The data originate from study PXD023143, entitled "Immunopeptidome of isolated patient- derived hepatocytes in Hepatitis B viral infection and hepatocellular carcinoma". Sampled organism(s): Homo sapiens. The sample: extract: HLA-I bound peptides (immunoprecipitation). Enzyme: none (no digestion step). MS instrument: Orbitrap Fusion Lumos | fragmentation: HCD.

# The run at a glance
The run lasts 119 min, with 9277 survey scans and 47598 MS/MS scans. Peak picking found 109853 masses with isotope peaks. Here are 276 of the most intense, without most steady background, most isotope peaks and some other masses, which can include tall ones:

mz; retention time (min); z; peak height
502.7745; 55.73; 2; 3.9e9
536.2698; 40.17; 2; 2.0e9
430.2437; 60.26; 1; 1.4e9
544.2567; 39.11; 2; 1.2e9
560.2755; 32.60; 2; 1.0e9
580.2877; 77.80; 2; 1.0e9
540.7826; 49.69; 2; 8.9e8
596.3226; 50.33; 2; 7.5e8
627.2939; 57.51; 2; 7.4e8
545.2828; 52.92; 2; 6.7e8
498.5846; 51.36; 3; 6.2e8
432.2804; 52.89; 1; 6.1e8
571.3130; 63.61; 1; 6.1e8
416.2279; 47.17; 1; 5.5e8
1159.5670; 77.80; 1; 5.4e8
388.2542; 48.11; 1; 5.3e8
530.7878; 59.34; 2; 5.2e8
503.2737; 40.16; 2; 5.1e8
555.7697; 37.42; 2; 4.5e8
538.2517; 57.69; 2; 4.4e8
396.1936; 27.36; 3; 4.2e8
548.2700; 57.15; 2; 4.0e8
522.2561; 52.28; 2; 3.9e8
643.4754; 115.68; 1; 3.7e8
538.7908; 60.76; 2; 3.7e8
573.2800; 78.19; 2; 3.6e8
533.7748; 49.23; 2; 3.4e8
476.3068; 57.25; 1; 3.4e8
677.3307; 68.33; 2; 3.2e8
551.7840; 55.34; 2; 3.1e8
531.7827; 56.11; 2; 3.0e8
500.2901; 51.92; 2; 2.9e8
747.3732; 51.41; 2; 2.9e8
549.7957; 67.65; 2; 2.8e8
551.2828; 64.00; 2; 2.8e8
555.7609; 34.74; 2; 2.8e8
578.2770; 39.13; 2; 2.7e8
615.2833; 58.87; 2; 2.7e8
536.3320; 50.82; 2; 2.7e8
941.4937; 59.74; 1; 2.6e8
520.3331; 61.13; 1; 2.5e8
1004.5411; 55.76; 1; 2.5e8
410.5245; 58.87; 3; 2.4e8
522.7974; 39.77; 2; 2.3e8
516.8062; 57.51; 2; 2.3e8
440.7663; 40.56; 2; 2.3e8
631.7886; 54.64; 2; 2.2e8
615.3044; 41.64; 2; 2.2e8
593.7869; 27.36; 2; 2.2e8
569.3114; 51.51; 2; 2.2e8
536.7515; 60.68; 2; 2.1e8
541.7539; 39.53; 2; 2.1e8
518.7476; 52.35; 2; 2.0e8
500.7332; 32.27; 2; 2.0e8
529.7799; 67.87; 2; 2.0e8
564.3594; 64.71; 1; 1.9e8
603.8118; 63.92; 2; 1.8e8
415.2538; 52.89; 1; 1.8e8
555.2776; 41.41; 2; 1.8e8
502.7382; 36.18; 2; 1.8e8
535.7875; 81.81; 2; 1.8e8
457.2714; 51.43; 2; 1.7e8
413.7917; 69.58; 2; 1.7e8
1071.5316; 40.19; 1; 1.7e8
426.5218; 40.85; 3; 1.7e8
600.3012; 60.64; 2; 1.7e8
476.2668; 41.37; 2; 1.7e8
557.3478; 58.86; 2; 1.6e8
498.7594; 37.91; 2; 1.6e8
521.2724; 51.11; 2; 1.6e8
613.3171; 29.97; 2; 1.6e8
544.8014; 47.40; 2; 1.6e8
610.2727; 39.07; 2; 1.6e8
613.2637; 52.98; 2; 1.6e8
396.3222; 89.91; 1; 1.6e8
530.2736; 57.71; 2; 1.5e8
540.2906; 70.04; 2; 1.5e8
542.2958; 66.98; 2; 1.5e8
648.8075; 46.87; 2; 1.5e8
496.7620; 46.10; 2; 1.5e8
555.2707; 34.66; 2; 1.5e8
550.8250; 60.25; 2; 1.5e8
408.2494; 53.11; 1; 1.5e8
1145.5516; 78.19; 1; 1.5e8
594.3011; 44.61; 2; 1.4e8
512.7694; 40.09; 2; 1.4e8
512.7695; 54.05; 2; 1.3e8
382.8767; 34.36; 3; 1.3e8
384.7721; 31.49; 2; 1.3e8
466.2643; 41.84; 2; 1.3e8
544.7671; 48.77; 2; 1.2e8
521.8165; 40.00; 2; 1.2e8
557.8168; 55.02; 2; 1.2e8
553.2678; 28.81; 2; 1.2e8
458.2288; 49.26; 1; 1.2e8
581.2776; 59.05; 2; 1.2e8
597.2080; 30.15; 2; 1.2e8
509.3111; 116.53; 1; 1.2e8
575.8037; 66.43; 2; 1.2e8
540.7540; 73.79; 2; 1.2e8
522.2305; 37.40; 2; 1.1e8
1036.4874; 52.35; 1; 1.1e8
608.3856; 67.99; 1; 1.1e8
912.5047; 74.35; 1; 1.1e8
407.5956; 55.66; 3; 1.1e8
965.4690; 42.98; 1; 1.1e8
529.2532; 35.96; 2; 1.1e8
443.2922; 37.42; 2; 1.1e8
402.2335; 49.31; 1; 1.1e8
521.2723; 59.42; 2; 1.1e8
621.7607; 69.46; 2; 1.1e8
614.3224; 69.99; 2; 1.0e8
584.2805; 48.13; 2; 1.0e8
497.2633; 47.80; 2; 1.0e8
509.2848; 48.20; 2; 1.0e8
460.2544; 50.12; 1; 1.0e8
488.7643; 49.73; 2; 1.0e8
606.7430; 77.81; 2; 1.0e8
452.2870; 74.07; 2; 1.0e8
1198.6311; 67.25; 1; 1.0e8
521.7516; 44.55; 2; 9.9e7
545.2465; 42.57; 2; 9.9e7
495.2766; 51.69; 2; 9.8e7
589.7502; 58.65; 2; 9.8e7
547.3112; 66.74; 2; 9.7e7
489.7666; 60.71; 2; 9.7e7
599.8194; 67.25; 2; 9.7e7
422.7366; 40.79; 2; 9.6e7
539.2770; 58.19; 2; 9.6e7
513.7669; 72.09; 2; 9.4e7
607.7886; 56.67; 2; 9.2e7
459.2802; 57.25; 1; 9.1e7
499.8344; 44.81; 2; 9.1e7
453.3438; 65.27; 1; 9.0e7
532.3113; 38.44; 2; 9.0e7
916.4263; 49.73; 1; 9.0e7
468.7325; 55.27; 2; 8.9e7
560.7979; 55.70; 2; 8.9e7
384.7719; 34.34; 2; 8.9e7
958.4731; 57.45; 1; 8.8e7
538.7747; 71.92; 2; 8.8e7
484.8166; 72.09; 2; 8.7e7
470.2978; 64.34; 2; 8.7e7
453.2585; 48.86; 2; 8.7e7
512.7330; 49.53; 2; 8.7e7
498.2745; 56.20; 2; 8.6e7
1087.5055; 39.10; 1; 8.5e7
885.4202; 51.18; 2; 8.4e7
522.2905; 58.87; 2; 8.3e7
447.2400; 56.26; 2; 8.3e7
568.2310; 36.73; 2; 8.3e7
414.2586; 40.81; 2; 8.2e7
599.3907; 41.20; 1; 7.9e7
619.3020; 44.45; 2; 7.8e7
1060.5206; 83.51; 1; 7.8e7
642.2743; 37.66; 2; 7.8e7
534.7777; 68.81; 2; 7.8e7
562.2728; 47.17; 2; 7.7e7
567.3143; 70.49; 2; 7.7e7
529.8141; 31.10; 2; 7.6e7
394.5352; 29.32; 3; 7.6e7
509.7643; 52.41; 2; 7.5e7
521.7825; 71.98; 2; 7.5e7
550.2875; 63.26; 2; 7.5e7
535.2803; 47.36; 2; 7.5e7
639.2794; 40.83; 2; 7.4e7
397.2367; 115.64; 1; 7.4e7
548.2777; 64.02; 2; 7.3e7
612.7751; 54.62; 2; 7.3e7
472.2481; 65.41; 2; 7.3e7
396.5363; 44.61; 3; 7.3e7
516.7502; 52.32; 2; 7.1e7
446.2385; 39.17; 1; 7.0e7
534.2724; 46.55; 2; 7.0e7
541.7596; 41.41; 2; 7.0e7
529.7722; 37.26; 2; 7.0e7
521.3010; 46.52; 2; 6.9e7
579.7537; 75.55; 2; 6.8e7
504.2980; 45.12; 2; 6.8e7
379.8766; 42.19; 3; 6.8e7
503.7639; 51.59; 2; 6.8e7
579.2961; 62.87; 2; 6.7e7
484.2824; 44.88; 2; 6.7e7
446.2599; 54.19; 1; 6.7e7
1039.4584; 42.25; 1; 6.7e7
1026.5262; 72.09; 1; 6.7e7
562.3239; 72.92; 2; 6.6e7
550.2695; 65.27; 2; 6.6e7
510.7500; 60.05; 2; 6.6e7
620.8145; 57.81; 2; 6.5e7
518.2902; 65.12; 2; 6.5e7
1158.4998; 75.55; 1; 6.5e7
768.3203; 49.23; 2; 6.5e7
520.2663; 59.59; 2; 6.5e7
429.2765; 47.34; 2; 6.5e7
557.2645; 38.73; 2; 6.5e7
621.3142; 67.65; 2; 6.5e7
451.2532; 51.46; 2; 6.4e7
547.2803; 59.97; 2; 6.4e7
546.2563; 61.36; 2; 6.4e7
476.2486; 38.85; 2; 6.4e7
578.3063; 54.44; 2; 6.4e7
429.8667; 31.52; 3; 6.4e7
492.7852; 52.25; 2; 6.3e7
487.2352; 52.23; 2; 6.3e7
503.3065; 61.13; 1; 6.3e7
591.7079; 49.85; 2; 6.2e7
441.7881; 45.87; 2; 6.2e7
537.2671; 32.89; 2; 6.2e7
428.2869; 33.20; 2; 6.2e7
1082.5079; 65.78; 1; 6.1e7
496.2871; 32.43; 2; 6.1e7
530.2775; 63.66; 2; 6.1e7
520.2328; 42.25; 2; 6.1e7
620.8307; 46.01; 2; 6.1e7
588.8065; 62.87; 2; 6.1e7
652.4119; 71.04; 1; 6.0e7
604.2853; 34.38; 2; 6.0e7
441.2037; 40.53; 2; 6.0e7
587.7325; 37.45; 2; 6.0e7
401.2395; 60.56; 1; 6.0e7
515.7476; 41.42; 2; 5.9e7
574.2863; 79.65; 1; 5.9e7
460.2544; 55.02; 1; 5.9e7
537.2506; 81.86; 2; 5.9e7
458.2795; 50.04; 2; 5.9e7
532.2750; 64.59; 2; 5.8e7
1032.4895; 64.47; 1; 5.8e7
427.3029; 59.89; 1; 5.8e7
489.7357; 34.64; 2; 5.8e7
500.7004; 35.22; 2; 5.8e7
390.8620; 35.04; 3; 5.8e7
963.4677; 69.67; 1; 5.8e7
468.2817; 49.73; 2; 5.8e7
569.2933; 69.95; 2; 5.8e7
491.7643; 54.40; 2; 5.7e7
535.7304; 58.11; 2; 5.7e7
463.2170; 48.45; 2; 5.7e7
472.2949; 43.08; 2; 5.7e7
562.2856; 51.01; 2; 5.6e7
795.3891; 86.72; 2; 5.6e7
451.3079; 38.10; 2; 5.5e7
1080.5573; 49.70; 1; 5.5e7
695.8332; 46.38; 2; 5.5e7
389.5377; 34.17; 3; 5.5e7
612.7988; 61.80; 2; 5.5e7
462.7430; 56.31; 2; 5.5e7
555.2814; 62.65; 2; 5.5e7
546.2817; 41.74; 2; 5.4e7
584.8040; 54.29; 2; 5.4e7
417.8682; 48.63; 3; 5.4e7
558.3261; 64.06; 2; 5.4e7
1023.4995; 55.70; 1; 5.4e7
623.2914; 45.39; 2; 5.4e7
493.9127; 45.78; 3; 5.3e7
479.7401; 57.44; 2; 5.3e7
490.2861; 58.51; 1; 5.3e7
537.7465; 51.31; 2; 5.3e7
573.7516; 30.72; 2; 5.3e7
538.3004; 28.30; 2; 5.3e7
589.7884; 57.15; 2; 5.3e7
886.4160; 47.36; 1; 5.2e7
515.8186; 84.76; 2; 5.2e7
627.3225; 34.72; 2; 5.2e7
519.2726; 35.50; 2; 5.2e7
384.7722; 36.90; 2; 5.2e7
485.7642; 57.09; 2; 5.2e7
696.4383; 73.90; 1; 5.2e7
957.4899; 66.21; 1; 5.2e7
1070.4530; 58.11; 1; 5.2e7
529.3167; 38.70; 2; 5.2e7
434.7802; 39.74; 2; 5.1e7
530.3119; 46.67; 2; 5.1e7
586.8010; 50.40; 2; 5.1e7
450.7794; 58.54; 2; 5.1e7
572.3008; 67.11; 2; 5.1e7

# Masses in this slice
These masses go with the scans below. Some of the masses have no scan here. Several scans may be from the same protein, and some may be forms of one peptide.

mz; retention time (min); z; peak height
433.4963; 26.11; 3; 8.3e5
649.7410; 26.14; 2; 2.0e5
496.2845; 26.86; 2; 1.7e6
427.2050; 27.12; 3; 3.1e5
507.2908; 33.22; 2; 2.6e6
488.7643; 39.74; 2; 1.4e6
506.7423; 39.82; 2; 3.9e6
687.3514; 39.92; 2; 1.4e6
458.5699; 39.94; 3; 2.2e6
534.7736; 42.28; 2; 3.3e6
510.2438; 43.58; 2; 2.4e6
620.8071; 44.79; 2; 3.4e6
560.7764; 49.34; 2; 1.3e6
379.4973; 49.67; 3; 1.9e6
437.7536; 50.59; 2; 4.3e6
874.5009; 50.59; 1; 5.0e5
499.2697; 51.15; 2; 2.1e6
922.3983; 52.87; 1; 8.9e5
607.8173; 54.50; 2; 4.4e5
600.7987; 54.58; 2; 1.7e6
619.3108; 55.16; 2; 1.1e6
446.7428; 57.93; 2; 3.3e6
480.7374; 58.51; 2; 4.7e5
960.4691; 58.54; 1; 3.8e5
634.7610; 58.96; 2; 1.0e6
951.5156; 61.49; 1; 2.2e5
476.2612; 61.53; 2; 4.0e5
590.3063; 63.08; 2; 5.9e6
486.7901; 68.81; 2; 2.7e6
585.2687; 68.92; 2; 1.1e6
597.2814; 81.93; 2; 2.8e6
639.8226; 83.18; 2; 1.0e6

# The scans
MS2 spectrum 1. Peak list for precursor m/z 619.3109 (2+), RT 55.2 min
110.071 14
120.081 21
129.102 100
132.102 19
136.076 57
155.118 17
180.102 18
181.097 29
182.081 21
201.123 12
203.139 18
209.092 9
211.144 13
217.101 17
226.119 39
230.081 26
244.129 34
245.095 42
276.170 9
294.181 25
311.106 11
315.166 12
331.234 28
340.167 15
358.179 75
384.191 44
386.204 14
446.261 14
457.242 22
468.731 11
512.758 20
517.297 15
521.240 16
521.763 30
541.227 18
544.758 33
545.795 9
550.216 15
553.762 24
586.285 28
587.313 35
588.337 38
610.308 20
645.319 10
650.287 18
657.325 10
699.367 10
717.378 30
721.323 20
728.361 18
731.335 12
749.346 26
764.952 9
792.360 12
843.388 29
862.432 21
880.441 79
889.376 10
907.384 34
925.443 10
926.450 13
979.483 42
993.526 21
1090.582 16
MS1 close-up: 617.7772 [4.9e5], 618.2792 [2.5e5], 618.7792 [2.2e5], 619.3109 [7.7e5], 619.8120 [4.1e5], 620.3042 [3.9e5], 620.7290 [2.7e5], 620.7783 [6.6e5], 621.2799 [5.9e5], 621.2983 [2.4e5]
Top hit: M[Oxidation]PIYEAADKAL, 99%
Source protein: E3 ubiquitin-protein ligase UBR4 (UBR4, Q5T4S7)
Peak identities:
  132.102 y1
  203.139 y2
  331.234 y3
  446.261 y4
  517.297 y5
  588.337 y6
  717.378 y7
  880.441 y8
  993.526 y9
  1090.582 y10
  545.795 y10^2+
  245.095 b2
  358.179 b3
  521.240 b4
  650.287 b5
  721.323 b6
  792.360 b7
  907.384 b8
  553.762 b10^2+
  699.367 y7-H2O
  862.432 y8-H2O
  181.097 b2-CH4SO
  294.181 b3-CH4SO
  340.167 b3-H2O
  457.242 b4-CH4SO
  586.285 b5-CH4SO
  657.325 b6-CH4SO
  728.361 b7-CH4SO
  843.388 b8-CH4SO
  889.376 b8-H2O
  544.758 b10-H2O^2+
  217.101 a2
  587.313 precursor-CH4SO^2+
  610.308 precursor-H2O^2+
  211.144 internal-PI
  244.129 internal-DK
  315.166 internal-ADK
  386.204 internal-AADK
  136.076 imm Y

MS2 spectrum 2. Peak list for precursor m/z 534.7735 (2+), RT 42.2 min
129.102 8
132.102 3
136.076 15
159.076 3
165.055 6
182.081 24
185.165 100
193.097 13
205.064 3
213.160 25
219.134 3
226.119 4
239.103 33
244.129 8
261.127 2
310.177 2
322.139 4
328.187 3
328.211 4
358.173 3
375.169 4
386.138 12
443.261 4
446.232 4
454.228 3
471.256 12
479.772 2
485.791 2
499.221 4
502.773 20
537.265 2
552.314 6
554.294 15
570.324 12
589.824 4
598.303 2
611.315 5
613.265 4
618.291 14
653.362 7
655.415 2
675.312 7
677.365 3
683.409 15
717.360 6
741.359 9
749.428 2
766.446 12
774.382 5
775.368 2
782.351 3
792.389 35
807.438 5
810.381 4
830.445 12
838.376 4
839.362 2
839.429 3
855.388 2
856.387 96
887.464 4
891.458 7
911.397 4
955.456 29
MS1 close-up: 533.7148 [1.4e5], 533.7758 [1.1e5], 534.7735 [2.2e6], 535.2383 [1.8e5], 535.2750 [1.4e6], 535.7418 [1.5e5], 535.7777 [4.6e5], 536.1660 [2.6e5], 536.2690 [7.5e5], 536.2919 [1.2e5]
Top hit: LVDKNIM[Oxidation]GY, 99%
Source protein: Alsin (ALS2, Q96Q42)
Peak identities:
  182.081 y1
  239.103 y2
  386.138 y3
  499.221 y4
  613.265 y5
  741.359 y6
  856.387 y7
  955.456 y8
  213.160 b2
  328.187 b3
  570.324 b5
  683.409 b6
  830.445 b7
  887.464 b8
  322.139 y3-CH4SO
  677.365 y6-CH4SO
  792.389 y7-CH4SO
  838.376 y7-H2O
  839.362 y7-NH3
  891.458 y8-CH4SO
  310.177 b3-H2O
  552.314 b5-H2O
  766.446 b7-CH4SO
  185.165 a2
  655.415 a6
  502.773 precursor-CH4SO^2+
  205.064 internal-M[Oxidation]G
  244.129 internal-DK
  261.127 internal-IM[Oxidation]
  358.173 internal-DKN
  375.169 internal-NIM[Oxidation]
  471.256 internal-DKNI
  136.076 imm Y

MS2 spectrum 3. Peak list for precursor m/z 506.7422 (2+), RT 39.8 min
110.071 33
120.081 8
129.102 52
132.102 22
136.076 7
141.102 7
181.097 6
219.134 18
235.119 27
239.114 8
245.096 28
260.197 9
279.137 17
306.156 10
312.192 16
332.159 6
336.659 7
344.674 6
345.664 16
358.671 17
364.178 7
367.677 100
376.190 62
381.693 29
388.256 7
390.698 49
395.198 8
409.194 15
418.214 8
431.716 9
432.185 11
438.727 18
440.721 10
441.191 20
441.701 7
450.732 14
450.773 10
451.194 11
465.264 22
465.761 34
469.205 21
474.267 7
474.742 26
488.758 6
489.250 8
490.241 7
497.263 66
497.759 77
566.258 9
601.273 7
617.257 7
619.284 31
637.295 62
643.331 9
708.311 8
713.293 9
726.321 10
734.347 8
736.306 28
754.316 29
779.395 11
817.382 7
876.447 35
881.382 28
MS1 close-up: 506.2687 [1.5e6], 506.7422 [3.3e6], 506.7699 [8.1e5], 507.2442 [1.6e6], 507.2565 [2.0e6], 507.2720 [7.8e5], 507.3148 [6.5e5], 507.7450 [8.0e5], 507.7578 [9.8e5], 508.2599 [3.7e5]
Top hit: APHTTEPM[Oxidation]L, 99%
Source protein: Transcription factor p65 (RELA, Q04206)
Peak identities:
  132.102 y1
  279.137 y2
  376.190 y3
  306.156 b3
  637.295 b6
  734.347 b7
  367.677 b7^2+
  881.382 b8
  441.191 b8^2+
  312.192 y3-CH4SO
  643.331 y6-CH4SO
  490.241 b5-H2O
  619.284 b6-H2O
  358.671 b7-H2O^2+
  817.382 b8-CH4SO
  432.185 b8-H2O^2+
  141.102 a2
  474.742 precursor-CH4SO^2+
  469.205 internal-HTTE
  566.258 internal-PHTTE
  110.071 imm H
Likely interfering peptide: HPFEDGAKL, 2+, precursor 507.26. Ions: b2 235.119, y2 260.197, y4 388.256, b7 754.316, y7 779.395, y8 876.447

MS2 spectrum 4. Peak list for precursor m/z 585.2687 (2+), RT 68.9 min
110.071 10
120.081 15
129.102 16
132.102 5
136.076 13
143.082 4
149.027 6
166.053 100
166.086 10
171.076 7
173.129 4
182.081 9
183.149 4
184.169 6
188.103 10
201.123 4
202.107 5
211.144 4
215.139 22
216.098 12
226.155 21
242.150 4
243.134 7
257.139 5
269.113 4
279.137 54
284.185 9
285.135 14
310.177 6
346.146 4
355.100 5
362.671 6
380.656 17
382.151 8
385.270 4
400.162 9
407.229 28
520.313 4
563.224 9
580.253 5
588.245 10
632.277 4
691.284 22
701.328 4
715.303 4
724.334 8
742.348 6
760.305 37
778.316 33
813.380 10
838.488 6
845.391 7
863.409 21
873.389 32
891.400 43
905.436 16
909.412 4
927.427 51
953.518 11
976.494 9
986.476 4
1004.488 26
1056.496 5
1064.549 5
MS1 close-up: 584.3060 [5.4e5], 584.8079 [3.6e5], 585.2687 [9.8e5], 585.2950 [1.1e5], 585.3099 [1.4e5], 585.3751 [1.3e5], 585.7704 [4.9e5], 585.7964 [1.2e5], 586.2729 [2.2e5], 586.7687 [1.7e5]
Top hit: HFDYQSLLM[Oxidation], 99%
Source protein: Ubiquitin-conjugating enzyme E2 Z (UBE2Z, Q9H832)
Peak identities:
  166.053 y1
  279.137 y2
  285.135 b2
  400.162 b3
  563.224 b4
  691.284 b5
  346.146 b5^2+
  778.316 b6
  891.400 b7
  1004.488 b8
  215.139 y2-CH4SO
  382.151 b3-H2O
  760.305 b6-H2O
  380.656 b6-H2O^2+
  873.389 b7-H2O
  986.476 b8-H2O
  257.139 a2
  863.409 a7
  976.494 a8
  173.129 internal-SL-CO
  188.103 internal-QS-CO
  201.123 internal-SL
  216.098 internal-QS
  110.071 imm H
  120.081 imm F
  136.076 imm Y

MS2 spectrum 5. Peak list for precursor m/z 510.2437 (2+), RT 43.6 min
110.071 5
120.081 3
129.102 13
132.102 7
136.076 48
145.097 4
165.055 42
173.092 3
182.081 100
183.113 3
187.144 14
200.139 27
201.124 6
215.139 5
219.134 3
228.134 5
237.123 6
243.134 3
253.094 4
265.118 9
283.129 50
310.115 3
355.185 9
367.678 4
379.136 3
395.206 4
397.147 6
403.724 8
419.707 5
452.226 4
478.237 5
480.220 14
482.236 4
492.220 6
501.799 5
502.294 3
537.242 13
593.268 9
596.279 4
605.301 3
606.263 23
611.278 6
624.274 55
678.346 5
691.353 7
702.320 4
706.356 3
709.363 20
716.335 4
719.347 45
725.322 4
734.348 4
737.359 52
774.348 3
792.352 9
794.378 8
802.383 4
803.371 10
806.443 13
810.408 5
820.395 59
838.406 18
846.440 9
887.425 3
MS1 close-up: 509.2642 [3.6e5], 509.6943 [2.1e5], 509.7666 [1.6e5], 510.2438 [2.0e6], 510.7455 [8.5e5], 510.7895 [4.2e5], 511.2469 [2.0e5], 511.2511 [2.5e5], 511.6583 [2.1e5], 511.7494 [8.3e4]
Top hit: NIDHGSITY, 99%
Source protein: DENN domain-containing protein 3 (DENND3, A2RUS2)
Peak identities:
  182.081 y1
  283.129 y2
  792.352 y7
  228.134 b2
  480.220 b4
  537.242 b5
  624.274 b6
  737.359 b7
  838.406 b8
  419.707 b8^2+
  265.118 y2-H2O
  774.348 y7-H2O
  887.425 y8-H2O
  606.263 b6-H2O
  719.347 b7-H2O
  820.395 b8-H2O
  200.139 a2
  452.226 a4
  596.279 a6
  709.363 a7
  810.408 a8
  183.113 internal-SI-H2O
  187.144 internal-IT-CO
  201.124 internal-SI
  215.139 internal-IT
  253.094 internal-DH
  310.115 internal-DHG
  395.206 internal-HGSI
  397.147 internal-DHGS
  110.071 imm H
  136.076 imm Y

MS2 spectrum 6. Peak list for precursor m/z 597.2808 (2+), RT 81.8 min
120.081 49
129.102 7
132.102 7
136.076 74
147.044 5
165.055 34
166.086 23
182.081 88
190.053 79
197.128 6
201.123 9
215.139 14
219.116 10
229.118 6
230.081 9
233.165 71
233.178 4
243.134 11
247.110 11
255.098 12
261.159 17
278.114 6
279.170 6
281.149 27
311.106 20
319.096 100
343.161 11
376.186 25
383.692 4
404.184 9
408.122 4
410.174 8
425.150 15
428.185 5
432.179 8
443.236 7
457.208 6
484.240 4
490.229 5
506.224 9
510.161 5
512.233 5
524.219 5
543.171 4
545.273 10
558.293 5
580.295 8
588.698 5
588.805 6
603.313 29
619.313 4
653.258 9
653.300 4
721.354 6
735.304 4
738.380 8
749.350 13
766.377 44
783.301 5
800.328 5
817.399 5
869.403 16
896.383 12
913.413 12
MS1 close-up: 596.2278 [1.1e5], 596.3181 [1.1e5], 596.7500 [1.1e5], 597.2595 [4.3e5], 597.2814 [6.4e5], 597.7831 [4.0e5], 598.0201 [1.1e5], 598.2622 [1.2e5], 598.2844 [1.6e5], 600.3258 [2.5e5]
Top hit: FIDLNYM[Oxidation]VY, 99%
Source protein: Glyceraldehyde-3-phosphate dehydrogenase (GAPDH, P04406)
Peak identities:
  182.081 y1
  281.149 y2
  428.185 y3
  261.159 b2
  376.186 b3
  603.313 b5
  766.377 b6
  913.413 b7
  410.174 y3-H2O
  869.403 y7-CH4SO
  749.350 b6-NH3
  896.383 b7-NH3
  233.165 a2
  738.380 a6
  201.123 internal-ID-CO
  219.116 internal-M[Oxidation]V-CO
  229.118 internal-ID
  247.110 internal-M[Oxidation]V
  278.114 internal-NY
  311.106 internal-YM[Oxidation]
  343.161 internal-DLN
  425.150 internal-NYM[Oxidation]
  506.224 internal-DLNY
  524.219 internal-NYM[Oxidation]V
  120.081 imm F
  136.076 imm Y

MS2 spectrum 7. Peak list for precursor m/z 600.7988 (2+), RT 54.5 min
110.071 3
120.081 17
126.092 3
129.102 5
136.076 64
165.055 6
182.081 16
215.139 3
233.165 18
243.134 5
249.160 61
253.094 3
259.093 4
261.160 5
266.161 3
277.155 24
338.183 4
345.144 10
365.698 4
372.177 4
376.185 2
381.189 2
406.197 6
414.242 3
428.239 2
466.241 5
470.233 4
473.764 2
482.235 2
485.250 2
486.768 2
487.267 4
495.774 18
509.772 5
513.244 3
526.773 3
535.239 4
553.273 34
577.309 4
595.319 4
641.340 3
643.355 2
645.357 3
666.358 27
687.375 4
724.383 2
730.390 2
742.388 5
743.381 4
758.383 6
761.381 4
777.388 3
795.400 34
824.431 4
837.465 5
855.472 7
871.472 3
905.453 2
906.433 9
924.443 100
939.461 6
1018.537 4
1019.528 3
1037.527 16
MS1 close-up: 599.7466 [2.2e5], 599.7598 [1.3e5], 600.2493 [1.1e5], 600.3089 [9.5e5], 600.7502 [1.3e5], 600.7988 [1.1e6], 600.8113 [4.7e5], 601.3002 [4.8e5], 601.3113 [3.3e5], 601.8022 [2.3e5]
Top hit: YLEELSQRY, 99%
Source protein: SUN domain-containing ossification factor (SUCO, Q9UBS9)
Peak identities:
  182.081 y1
  338.183 y2
  466.241 y3
  553.273 y4
  666.358 y5
  795.400 y6
  924.443 y7
  1037.527 y8
  277.155 b2
  406.197 b3
  535.239 b4
  777.388 y6-H2O
  906.433 y7-H2O
  249.160 a2
  215.139 internal-LE-CO
  243.134 internal-LE
  259.093 internal-EE
  372.177 internal-LEE
  136.076 imm Y
Likely interfering peptide: FLDHKTLYY, 2+, precursor 600.31. Ions: b2 261.160, y2 345.144, b3 376.185, b4 513.244, b5 641.340, y5 687.375, b6 742.388, y6 824.431, b7 855.472, y7 939.461, b8 1018.537

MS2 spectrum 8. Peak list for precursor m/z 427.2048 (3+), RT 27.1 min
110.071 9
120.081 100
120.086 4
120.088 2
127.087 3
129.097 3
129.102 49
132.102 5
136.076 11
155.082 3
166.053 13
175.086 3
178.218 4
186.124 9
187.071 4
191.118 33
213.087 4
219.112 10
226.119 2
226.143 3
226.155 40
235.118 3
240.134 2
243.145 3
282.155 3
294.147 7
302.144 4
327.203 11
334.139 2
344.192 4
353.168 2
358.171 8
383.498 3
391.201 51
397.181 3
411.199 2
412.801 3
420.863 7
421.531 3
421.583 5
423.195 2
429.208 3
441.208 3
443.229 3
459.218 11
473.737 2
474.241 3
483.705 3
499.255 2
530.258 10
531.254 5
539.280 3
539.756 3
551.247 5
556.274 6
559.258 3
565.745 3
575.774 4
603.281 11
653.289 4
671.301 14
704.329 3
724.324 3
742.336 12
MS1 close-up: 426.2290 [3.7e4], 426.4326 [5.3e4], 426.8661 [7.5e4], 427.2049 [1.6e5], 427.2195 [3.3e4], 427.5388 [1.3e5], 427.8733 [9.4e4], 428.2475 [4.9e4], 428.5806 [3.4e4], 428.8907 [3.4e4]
Top hit: FADGGKTPDPKM[Oxidation], 99%
Source protein: Splicing factor 3B subunit 1 (SF3B1, O75533)
Peak identities:
  166.053 y1
  294.147 y2
  391.201 y3
  603.281 y5
  302.144 y5^2+
  704.329 y6
  473.737 y9^2+
  531.254 y10^2+
  219.112 b2
  334.139 b3
  327.203 y3-CH4SO
  539.280 y5-CH4SO
  499.255 y10-CH4SO^2+
  191.118 a2
  421.531 precursor-NH3^3+
  186.124 internal-GK
  187.071 internal-AD
  213.087 internal-PD
  226.155 internal-PK
  243.145 internal-GGK
  344.192 internal-GGKT
  358.171 internal-DGGK
  120.081 imm F
  474.241 y9^2+ iso1

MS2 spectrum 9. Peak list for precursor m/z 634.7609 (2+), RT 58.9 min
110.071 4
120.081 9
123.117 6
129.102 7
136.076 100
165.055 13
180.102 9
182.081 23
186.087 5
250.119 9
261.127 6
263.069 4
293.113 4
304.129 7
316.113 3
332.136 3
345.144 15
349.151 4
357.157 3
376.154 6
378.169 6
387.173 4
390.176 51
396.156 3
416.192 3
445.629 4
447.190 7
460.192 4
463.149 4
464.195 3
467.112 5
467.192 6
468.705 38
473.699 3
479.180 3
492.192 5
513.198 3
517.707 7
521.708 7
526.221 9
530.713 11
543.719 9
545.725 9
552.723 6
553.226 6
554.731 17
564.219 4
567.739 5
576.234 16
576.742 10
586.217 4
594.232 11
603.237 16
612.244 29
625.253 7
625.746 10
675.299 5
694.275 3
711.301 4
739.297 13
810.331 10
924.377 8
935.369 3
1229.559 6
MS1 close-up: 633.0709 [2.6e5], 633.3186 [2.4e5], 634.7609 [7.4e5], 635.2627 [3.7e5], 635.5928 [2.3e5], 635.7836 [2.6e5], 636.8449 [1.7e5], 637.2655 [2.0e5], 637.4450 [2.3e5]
Top hit: LM[Oxidation]DAEYANYY, 99%
Source protein: Splicing factor 3B subunit 1 (SF3B1, O75533)
Peak identities:
  182.081 y1
  345.144 y2
  261.127 b2
  376.154 b3
  447.190 b4
  576.234 b5
  739.297 b6
  810.331 b7
  924.377 b8
  513.198 y4-NH3
  675.299 b6-CH4SO
  711.301 a6
  316.113 internal-DAE
  349.151 internal-YAN
  463.149 internal-M[Oxidation]DAE
  479.180 internal-DAEY
  136.076 imm Y

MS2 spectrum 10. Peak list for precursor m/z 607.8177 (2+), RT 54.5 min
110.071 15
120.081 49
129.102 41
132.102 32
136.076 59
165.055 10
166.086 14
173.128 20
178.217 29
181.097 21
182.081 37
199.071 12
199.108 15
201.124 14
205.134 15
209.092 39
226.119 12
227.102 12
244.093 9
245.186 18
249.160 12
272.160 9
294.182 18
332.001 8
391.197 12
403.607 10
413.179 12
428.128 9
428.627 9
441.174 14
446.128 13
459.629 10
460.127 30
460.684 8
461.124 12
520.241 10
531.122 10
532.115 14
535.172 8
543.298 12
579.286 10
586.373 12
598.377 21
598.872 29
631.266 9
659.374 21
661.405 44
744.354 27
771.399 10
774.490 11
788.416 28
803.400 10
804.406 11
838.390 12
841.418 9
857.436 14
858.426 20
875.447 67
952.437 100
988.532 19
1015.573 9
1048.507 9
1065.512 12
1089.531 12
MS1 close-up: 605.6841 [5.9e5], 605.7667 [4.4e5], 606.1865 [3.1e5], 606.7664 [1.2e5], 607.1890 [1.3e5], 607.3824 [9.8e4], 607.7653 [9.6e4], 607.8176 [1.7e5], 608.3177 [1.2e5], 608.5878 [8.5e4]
Top hit: EPLSEDKGNLL, 99%
Source protein: E3 ubiquitin-protein ligase UBR4 (UBR4, Q5T4S7)
Peak identities:
  132.102 y1
  245.186 y2
  659.374 y6
  788.416 y7
  875.447 y8
  988.532 y9
  543.298 y10^2+
  227.102 b2
  857.436 y8-H2O
  858.426 y8-NH3
  209.092 b2-H2O
  838.390 b8-H2O
  952.437 b9-H2O
  199.108 a2

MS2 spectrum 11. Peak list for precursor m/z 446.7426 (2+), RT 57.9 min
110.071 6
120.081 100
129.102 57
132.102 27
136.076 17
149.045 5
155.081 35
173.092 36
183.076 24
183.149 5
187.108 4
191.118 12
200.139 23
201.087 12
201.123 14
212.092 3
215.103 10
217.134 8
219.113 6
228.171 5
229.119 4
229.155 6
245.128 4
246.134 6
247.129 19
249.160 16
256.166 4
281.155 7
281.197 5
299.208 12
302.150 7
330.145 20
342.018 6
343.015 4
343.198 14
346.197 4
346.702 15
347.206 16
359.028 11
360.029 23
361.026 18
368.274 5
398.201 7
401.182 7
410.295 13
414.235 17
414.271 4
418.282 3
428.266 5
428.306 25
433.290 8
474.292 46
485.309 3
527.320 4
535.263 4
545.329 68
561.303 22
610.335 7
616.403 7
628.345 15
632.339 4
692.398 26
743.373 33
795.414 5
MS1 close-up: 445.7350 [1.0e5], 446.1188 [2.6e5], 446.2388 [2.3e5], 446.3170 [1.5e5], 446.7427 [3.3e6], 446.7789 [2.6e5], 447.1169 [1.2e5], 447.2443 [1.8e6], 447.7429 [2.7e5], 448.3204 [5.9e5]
Top hit: EAFAKVDL, 99%
Source protein: Plastin-3 (PLS3, P13797)
Peak identities:
  132.102 y1
  247.129 y2
  346.197 y3
  474.292 y4
  545.329 y5
  692.398 y6
  346.702 y6^2+
  201.087 b2
  229.119 y2-H2O
  527.320 y5-H2O
  183.076 b2-H2O
  330.145 b3-H2O
  401.182 b4-H2O
  628.345 b6-H2O
  743.373 b7-H2O
  173.092 a2
  187.108 internal-VD-CO
  191.118 internal-AF-CO
  200.139 internal-AK
  215.103 internal-VD
  219.113 internal-AF
  228.171 internal-KV
  299.208 internal-AKV
  343.198 internal-KVD
  347.206 internal-FAK
  414.235 internal-AKVD
  120.081 imm F

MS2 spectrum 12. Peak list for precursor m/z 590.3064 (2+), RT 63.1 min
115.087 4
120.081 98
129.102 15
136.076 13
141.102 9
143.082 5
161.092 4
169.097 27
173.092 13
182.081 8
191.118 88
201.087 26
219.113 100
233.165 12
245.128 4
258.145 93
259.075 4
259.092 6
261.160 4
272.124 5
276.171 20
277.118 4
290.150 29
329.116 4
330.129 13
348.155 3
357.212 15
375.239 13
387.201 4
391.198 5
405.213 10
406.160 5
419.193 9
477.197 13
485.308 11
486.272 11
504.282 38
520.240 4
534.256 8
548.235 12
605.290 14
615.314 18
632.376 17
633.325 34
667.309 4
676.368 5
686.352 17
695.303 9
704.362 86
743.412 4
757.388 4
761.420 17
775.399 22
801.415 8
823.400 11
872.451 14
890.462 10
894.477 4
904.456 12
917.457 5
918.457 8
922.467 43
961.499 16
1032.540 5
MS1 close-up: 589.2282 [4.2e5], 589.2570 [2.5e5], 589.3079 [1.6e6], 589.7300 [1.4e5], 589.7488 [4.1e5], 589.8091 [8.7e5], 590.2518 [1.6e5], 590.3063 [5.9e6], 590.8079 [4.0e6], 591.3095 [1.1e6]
Top hit: FAAEEFKVPAA, 99%
Source protein: Ubiquitin-fold modifier 1 (UFM1, P61960)
Peak identities:
  161.092 y2
  258.145 y3
  357.212 y4
  485.308 y5
  632.376 y6
  761.420 y7
  890.462 y8
  961.499 y9
  1032.540 y10
  219.113 b2
  290.150 b3
  419.193 b4
  548.235 b5
  695.303 b6
  823.400 b7
  922.467 b8
  143.082 y2-H2O
  743.412 y7-H2O
  872.451 y8-H2O
  904.456 b8-H2O
  191.118 a2
  391.198 a4
  520.240 a5
  667.309 a6
  894.477 a8
  141.102 internal-PA-CO
  169.097 internal-PA
  173.092 internal-AE-CO
  201.087 internal-AE
  259.092 internal-EE
  272.124 internal-AAE
  276.171 internal-FK
  277.118 internal-EF
  330.129 internal-AEE
  375.239 internal-FKV
  387.201 internal-EFK-H2O
  405.213 internal-EFK
  406.160 internal-EEF
  477.197 internal-AEEF
  504.282 internal-EFKV
  534.256 internal-EEFK
  120.081 imm F

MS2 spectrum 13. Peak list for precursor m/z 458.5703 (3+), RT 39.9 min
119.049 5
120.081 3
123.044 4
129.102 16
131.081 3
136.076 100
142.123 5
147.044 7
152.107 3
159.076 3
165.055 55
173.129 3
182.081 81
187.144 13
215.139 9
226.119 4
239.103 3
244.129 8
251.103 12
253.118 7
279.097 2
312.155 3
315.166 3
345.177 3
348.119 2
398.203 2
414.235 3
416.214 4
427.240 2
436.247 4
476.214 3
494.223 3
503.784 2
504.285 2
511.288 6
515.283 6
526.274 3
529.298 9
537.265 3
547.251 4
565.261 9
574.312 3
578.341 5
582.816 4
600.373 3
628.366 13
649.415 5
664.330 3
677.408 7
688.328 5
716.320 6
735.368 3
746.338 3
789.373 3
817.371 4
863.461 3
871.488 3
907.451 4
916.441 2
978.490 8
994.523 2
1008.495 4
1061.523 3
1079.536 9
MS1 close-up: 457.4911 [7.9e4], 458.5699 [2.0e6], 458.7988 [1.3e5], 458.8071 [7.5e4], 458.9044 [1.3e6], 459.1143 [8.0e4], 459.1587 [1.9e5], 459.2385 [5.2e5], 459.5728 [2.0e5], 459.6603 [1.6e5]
Top hit: LTDKAVKDYSAY, 99%
Source protein: E3 ubiquitin-protein ligase UBR4 (UBR4, Q5T4S7)
Peak identities:
  182.081 y1
  253.118 y2
  746.338 y6
  916.441 y8
  215.139 b2
  529.298 b5
  628.366 b6
  871.488 b8
  436.247 b8^2+
  312.155 b3-H2O
  511.288 b5-H2O
  427.240 b8-H2O^2+
  187.144 a2
  600.373 a6
  131.081 internal-SA-CO
  159.076 internal-SA
  244.129 internal-DK
  251.103 internal-YS
  279.097 internal-DY
  315.166 internal-DKA
  345.177 internal-TDK
  414.235 internal-DKAV
  416.214 internal-TDKA
  494.223 internal-KDYS
  136.076 imm Y

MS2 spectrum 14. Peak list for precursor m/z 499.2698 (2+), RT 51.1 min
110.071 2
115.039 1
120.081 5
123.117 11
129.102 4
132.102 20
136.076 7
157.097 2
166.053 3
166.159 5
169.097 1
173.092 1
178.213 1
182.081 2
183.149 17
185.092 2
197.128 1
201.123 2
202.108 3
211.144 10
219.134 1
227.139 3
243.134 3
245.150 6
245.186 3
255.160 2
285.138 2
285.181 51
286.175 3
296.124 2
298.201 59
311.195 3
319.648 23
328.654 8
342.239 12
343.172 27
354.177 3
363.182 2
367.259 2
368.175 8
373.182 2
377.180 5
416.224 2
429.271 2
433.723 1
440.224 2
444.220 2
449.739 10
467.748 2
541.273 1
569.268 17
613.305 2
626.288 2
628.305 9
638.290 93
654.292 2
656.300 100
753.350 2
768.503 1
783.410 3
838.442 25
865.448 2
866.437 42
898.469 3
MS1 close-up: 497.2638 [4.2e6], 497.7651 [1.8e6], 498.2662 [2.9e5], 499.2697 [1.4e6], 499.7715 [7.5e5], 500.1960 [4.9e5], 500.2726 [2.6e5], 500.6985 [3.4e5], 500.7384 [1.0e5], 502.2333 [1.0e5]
Top hit: RADPESPIL, 99%
Source protein: DENN domain-containing protein 3 (DENND3, A2RUS2)
Peak identities:
  132.102 y1
  245.186 y2
  342.239 y3
  429.271 y4
  343.172 b3
  440.224 b4
  569.268 b5
  285.138 b5^2+
  656.300 b6
  328.654 b6^2+
  753.350 b7
  377.180 b7^2+
  866.437 b8
  433.723 b8^2+
  638.290 b6-H2O
  319.648 b6-H2O^2+
  368.175 b7-H2O^2+
  541.273 a5
  628.305 a6
  838.442 a8
  157.097 internal-SP-CO
  183.149 internal-PI-CO
  185.092 internal-SP
  211.144 internal-PI

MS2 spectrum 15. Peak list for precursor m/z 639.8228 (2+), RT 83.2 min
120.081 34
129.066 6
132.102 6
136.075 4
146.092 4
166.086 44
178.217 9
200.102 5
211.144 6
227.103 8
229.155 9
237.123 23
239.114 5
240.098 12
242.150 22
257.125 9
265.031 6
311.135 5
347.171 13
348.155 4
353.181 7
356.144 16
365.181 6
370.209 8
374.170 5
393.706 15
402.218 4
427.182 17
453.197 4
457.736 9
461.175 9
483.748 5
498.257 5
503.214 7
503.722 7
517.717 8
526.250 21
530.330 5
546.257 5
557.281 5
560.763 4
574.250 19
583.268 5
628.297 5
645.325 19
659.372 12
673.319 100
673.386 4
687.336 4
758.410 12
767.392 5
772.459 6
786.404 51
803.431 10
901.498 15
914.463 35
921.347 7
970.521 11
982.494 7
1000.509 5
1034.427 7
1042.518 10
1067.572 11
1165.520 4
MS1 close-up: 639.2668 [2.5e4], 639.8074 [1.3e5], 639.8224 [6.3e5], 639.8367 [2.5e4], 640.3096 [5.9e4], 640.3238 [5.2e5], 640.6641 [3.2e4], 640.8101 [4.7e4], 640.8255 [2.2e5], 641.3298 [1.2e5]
Top hit: FPEEAVLQQAF, 98%
Source protein: Serine/threonine-protein phosphatase 6 regulatory subunit 1 (PPP6R1, Q9UPN7)
Peak identities:
  166.086 y1
  237.123 y2
  365.181 y3
  374.170 b3
  503.214 b4
  574.250 b5
  673.319 b6
  786.404 b7
  914.463 b8
  1042.518 b9
  347.171 y3-H2O
  348.155 y3-NH3
  546.257 a5
  645.325 a6
  758.410 a7
  200.102 internal-QA
  227.103 internal-PE
  242.150 internal-LQ
  257.125 internal-QQ
  356.144 internal-PEE
  370.209 internal-LQQ
  427.182 internal-PEEA
  526.250 internal-PEEAV
  120.081 imm F

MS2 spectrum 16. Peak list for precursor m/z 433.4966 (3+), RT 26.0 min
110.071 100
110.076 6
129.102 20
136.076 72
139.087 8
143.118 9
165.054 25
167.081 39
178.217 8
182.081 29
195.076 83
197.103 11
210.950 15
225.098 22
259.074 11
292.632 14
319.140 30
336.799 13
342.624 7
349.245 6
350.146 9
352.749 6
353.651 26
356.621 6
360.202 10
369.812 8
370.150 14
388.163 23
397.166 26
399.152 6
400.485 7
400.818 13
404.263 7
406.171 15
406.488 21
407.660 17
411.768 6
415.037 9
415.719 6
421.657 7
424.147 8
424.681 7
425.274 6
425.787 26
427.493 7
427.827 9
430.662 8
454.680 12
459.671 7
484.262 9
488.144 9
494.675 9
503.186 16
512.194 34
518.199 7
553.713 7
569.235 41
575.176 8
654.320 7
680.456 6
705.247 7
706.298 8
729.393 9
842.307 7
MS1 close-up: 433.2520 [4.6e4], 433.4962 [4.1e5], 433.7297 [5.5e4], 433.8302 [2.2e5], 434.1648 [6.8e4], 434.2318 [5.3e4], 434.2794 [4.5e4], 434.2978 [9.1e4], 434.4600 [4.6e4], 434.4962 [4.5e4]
Top hit: QM[Oxidation]DDSHYSHY, 99%
Source protein: Dedicator of cytokinesis protein 5 (DOCK5, Q9H7D0)
Peak identities:
  182.081 y1
  319.140 y2
  406.171 y3
  569.235 y4
  706.298 y5
  353.651 y5^2+
  397.166 y6^2+
  454.680 y7^2+
  512.194 y8^2+
  388.163 y3-H2O
  503.186 y8-H2O^2+
  259.074 b2-NH3
  488.144 b4-H2O
  575.176 b5-H2O
  356.621 b6-H2O^2+
  427.493 precursor-H2O^3+
  197.103 internal-SH-CO
  225.098 internal-SH
  110.071 imm H
  136.076 imm Y
  427.827 precursor-H2O^3+ iso1

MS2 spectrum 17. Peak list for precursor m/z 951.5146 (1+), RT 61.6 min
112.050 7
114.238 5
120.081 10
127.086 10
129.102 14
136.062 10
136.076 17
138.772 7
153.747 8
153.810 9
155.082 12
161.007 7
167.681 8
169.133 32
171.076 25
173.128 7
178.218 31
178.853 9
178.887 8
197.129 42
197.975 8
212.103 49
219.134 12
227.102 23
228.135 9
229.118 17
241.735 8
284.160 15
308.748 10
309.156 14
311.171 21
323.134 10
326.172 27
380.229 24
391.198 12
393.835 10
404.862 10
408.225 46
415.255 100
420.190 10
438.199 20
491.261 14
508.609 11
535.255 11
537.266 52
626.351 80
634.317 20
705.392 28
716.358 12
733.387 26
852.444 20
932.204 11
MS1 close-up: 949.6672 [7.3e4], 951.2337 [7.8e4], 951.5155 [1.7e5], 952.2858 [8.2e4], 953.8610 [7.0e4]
Top hit: VPEPNPVSI, 99%
Source protein: Alsin (ALS2, Q96Q42)
Peak identities:
  219.134 y2
  415.255 y4
  626.351 y6
  852.444 y8
  197.129 b2
  326.172 b3
  537.266 b5
  634.317 b6
  733.387 b7
  716.358 b7-NH3
  169.133 a2
  705.392 a7
  212.103 internal-PN
  227.102 internal-PE
  284.160 internal-PVS
  309.156 internal-PNP
  311.171 internal-NPV
  408.225 internal-PNPV
  438.199 internal-PEPN

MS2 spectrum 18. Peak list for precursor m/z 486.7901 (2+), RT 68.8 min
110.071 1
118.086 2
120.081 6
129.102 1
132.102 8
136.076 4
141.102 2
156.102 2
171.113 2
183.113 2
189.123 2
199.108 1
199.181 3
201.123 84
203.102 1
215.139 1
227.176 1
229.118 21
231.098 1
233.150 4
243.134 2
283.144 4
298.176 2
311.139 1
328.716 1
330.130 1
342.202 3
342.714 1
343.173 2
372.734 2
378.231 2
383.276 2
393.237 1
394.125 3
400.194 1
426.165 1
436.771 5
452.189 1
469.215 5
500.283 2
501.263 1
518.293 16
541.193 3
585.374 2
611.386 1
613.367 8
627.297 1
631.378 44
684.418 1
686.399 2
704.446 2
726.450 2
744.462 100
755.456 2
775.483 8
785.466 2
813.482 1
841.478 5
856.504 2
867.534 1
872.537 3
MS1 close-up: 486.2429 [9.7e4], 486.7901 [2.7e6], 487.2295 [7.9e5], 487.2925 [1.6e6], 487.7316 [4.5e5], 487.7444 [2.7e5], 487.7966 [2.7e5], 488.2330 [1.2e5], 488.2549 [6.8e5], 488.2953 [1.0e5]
Top hit: DILIRTEL, 90%
Source protein: Inositol 1,4,5-trisphosphate-gated calcium channel ITPR3 (ITPR3, Q14573)
Peak identities:
  132.102 y1
  518.293 y4
  631.378 y5
  744.462 y6
  372.734 y6^2+
  229.118 b2
  342.202 b3
  611.386 b5
  841.478 b7
  243.134 y2-H2O
  500.283 y4-H2O
  501.263 y4-NH3
  613.367 y5-H2O
  726.450 y6-H2O
  201.123 a2
  813.482 a7
  199.181 internal-IL-CO
  203.102 internal-TE-CO
  227.176 internal-IL
  231.098 internal-TE
  383.276 internal-LIR
Likely interfering peptide: TPALRFVAV, 2+, precursor 487.30. Ions: y1 118.086, y2 189.123, b2 199.108, b6 686.399, y6 704.446, y7 775.483, b7 785.466, b8 856.504, y8 872.537

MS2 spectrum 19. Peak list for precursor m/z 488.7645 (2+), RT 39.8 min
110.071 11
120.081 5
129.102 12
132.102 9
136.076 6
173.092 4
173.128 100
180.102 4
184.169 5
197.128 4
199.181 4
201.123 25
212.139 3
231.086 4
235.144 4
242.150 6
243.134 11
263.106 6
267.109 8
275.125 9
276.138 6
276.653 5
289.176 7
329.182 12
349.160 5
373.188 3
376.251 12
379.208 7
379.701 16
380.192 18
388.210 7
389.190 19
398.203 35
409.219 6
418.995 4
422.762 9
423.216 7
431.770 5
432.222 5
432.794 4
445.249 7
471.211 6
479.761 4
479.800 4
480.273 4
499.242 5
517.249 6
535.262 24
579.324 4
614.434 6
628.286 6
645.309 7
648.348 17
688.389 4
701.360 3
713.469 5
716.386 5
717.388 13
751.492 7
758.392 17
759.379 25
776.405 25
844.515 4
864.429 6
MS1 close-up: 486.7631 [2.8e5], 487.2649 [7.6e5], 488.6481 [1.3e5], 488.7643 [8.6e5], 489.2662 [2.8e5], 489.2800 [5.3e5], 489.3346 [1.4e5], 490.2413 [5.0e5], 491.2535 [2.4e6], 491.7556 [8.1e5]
Top hit: SLQLHHEL, 99%
Source protein: DENN domain-containing protein 3 (DENND3, A2RUS2)
Peak identities:
  132.102 y1
  398.203 y3
  535.262 y4
  648.348 y5
  776.405 y6
  445.249 y7^2+
  201.123 b2
  329.182 b3
  579.324 b5
  716.386 b6
  423.216 b7^2+
  243.134 y2-H2O
  380.192 y3-H2O
  517.249 y4-H2O
  758.392 y6-H2O
  759.379 y6-NH3
  379.701 y6-H2O^2+
  173.128 a2
  688.389 a6
  479.761 precursor-H2O^2+
  242.150 internal-LQ
  267.109 internal-HE
  275.125 internal-HH
  379.208 internal-QLH
  388.210 internal-LHH
  110.071 imm H

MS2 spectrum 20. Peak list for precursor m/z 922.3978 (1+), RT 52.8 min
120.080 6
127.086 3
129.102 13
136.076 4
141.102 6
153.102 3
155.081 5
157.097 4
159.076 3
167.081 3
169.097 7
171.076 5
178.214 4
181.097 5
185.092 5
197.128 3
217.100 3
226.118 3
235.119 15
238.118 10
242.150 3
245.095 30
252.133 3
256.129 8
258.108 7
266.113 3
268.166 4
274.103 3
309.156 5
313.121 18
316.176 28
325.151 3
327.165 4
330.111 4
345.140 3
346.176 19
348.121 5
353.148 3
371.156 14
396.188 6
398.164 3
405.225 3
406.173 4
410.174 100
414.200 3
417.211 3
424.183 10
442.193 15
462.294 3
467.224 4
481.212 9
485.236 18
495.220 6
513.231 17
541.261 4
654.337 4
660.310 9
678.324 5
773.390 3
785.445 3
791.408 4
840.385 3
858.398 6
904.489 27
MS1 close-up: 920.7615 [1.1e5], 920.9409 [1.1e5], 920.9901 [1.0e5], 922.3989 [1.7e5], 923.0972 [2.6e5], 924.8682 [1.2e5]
Top hit: APSADAPM[Oxidation]F, 99%
Source protein: Glyceraldehyde-3-phosphate dehydrogenase (GAPDH, P04406)
Peak identities:
  313.121 y2
  410.174 y3
  481.212 y4
  169.097 b2
  256.129 b3
  327.165 b4
  442.193 b5
  513.231 b6
  346.176 y3-CH4SO
  417.211 y4-CH4SO
  309.156 b4-H2O
  424.183 b5-H2O
  495.220 b6-H2O
  141.102 a2
  414.200 a5
  485.236 a6
  858.398 precursor-CH4SO
  258.108 internal-ADA
  274.103 internal-SAD
  345.140 internal-SADA
  371.156 internal-PSAD
  120.080 imm F

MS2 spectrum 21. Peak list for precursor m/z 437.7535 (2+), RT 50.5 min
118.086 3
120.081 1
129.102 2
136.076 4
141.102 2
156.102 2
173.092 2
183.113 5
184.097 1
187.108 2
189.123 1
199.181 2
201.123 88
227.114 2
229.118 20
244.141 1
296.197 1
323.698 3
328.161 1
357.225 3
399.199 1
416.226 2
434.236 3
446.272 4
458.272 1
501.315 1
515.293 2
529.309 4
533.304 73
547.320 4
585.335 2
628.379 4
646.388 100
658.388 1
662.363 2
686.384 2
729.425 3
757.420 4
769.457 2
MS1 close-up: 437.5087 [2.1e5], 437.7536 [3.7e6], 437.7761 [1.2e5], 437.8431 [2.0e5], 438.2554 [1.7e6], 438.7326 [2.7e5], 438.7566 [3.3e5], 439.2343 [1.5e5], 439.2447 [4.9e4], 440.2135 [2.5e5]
Top hit: DLISRTAV, 90%; else DLLSRTAV, 10%
Source protein: Splicing factor 3B subunit 1 (SF3B1, O75533) (or a close relative)
Peak identities (best match):
  118.086 y1
  189.123 y2
  446.272 y4
  533.304 y5
  646.388 y6
  323.698 y6^2+
  229.118 b2
  585.335 b5
  686.384 b6
  757.420 b7
  515.293 y5-H2O
  628.379 y6-H2O
  201.123 a2
  658.388 a6
  729.425 a7
  173.092 internal-TA
  244.141 internal-SR
  357.225 internal-ISR
  416.226 internal-SRTA
  458.272 internal-ISRT

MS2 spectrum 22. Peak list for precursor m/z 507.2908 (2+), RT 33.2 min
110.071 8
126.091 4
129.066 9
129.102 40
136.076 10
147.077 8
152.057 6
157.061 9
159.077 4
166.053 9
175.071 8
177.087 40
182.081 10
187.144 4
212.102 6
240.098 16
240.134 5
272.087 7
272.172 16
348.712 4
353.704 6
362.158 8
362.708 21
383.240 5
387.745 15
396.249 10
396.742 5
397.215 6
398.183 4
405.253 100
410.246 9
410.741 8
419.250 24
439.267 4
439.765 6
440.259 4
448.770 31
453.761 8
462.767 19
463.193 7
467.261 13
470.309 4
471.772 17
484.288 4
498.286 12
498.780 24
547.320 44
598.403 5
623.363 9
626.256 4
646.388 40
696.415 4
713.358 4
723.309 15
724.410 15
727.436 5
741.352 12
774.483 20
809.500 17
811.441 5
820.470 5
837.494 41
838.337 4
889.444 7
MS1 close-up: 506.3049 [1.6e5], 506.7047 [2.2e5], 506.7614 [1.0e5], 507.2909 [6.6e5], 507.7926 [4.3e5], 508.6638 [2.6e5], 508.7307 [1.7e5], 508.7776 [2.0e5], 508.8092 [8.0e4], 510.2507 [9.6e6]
Top hit: [Gln->pyro-Glu]-QQKVRTISA, 99%
Source protein: Splicing factor 3B subunit 1 (SF3B1, O75533)
Peak identities:
  177.087 y2
  547.320 y5
  646.388 y6
  774.483 y7
  387.745 y7^2+
  240.098 b2
  467.261 b4
  623.363 b5
  724.410 b6
  362.708 b6^2+
  837.494 b7
  419.250 b7^2+
  462.767 b8^2+
  159.077 y2-H2O
  353.704 b6-H2O^2+
  820.470 b7-NH3
  410.246 b7-H2O^2+
  410.741 b7-NH3^2+
  453.761 b8-H2O^2+
  212.102 a2
  439.267 a4
  696.415 a6
  809.500 a7
  498.286 precursor-H2O^2+
  498.780 precursor-NH3^2+
  470.309 internal-VRTI
Likely interfering peptide: SSDPYHSGY, 2+, precursor 506.70. Ions: b2 175.071, y1 182.081, y4 463.193, y5 626.256, y6 723.309, y7 838.337

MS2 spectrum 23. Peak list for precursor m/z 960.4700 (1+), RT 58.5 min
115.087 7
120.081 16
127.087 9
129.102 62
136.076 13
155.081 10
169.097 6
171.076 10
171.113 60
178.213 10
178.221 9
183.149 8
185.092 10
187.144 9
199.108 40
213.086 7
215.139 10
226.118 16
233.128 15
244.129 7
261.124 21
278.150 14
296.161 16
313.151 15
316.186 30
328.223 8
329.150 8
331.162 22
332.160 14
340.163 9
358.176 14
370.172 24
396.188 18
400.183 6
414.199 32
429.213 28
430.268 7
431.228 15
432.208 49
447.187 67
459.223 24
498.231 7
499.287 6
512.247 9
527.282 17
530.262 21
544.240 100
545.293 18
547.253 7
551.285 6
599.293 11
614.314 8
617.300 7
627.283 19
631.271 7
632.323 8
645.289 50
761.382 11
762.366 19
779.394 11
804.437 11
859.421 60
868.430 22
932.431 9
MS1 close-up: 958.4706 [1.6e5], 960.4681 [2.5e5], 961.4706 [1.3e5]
Top hit: TPPYADPSL, 98%
Source protein: Transcription factor p65 (RELA, Q04206)
Peak identities:
  316.186 y3
  762.366 y7
  859.421 y8
  199.108 b2
  296.161 b3
  459.223 b4
  530.262 b5
  645.289 b6
  512.247 b5-H2O
  627.283 b6-H2O
  171.113 a2
  431.228 a4
  332.160 internal-PYA
  358.176 internal-PPY
  429.213 internal-PPYA
  447.187 internal-PYAD
  544.240 internal-PPYAD
  631.271 internal-PYADPS
  136.076 imm Y

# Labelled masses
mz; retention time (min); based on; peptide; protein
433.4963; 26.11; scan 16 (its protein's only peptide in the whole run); QM[Oxidation]DDSHYSHY; DOCK5 (rests on one peptide)
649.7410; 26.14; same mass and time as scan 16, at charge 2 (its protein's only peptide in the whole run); QM[Oxidation]DDSHYSHY; DOCK5 (rests on one peptide)
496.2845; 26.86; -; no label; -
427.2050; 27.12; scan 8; FADGGKTPDPKM[Oxidation]; SF3B1
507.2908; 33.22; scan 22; [Gln->pyro-Glu]-QQKVRTISA; SF3B1
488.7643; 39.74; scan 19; SLQLHHEL; DENND3
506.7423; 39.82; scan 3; APHTTEPM[Oxidation]L; RELA
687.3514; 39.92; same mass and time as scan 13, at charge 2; LTDKAVKDYSAY; UBR4
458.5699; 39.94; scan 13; LTDKAVKDYSAY; UBR4
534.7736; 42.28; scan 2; LVDKNIM[Oxidation]GY; ALS2
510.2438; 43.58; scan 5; NIDHGSITY; DENND3
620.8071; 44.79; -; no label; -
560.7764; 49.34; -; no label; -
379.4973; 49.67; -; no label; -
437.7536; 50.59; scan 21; DLISRTAV; SF3B1 (or a close relative)
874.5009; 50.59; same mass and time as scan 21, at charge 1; DLISRTAV; SF3B1 (or a close relative)
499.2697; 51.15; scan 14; RADPESPIL; DENND3
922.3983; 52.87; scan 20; APSADAPM[Oxidation]F; GAPDH
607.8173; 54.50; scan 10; EPLSEDKGNLL; UBR4
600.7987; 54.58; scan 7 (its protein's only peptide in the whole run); YLEELSQRY; SUCO (rests on one peptide)
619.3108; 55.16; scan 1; M[Oxidation]PIYEAADKAL; UBR4
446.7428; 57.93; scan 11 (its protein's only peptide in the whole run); EAFAKVDL; PLS3 (rests on one peptide)
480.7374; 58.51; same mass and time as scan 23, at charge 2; TPPYADPSL; RELA
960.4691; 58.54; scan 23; TPPYADPSL; RELA
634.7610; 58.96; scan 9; LM[Oxidation]DAEYANYY; SF3B1
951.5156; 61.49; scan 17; VPEPNPVSI; ALS2
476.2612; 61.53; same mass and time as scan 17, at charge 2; VPEPNPVSI; ALS2
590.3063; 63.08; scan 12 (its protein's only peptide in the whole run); FAAEEFKVPAA; UFM1 (rests on one peptide)
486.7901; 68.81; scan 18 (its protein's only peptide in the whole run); DILIRTEL; ITPR3 (rests on one peptide)
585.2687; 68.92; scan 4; HFDYQSLLM[Oxidation]; UBE2Z
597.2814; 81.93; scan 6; FIDLNYM[Oxidation]VY; GAPDH
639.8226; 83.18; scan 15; FPEEAVLQQAF; PPP6R1

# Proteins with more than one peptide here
- Scans 1, 10 and 13: 3 peptides of E3 ubiquitin-protein ligase UBR4 (UBR4, Q5T4S7). These scans cover residues 4576-4586, 5079-5090 and 5132-5142 of its 5183 residues.
- Scans 2 and 17: 2 peptides of Alsin (ALS2, Q96Q42). These scans cover residues 131-139 and 683-691 of its 1657 residues.
- Scans 3 and 23: 2 peptides of Transcription factor p65 (RELA, Q04206). These scans cover residues 254-262 and 485-493 of its 551 residues.
- Scans 5, 14 and 19: 3 peptides of DENN domain-containing protein 3 (DENND3, A2RUS2). These scans cover residues 179-187, 287-295 and 322-329 of its 1198 residues.
- Scans 6 and 20: 2 peptides of Glyceraldehyde-3-phosphate dehydrogenase (GAPDH, P04406). These scans cover residues 37-45 and 123-131 of its 335 residues.
- Scans 8, 9, 21 and 22: 4 peptides of Splicing factor 3B subunit 1 (SF3B1, O75533). These scans cover residues 136-147, 698-706, 756-765 and 953-960 of its 1304 residues. 1 of the peptides could also come from a close relative.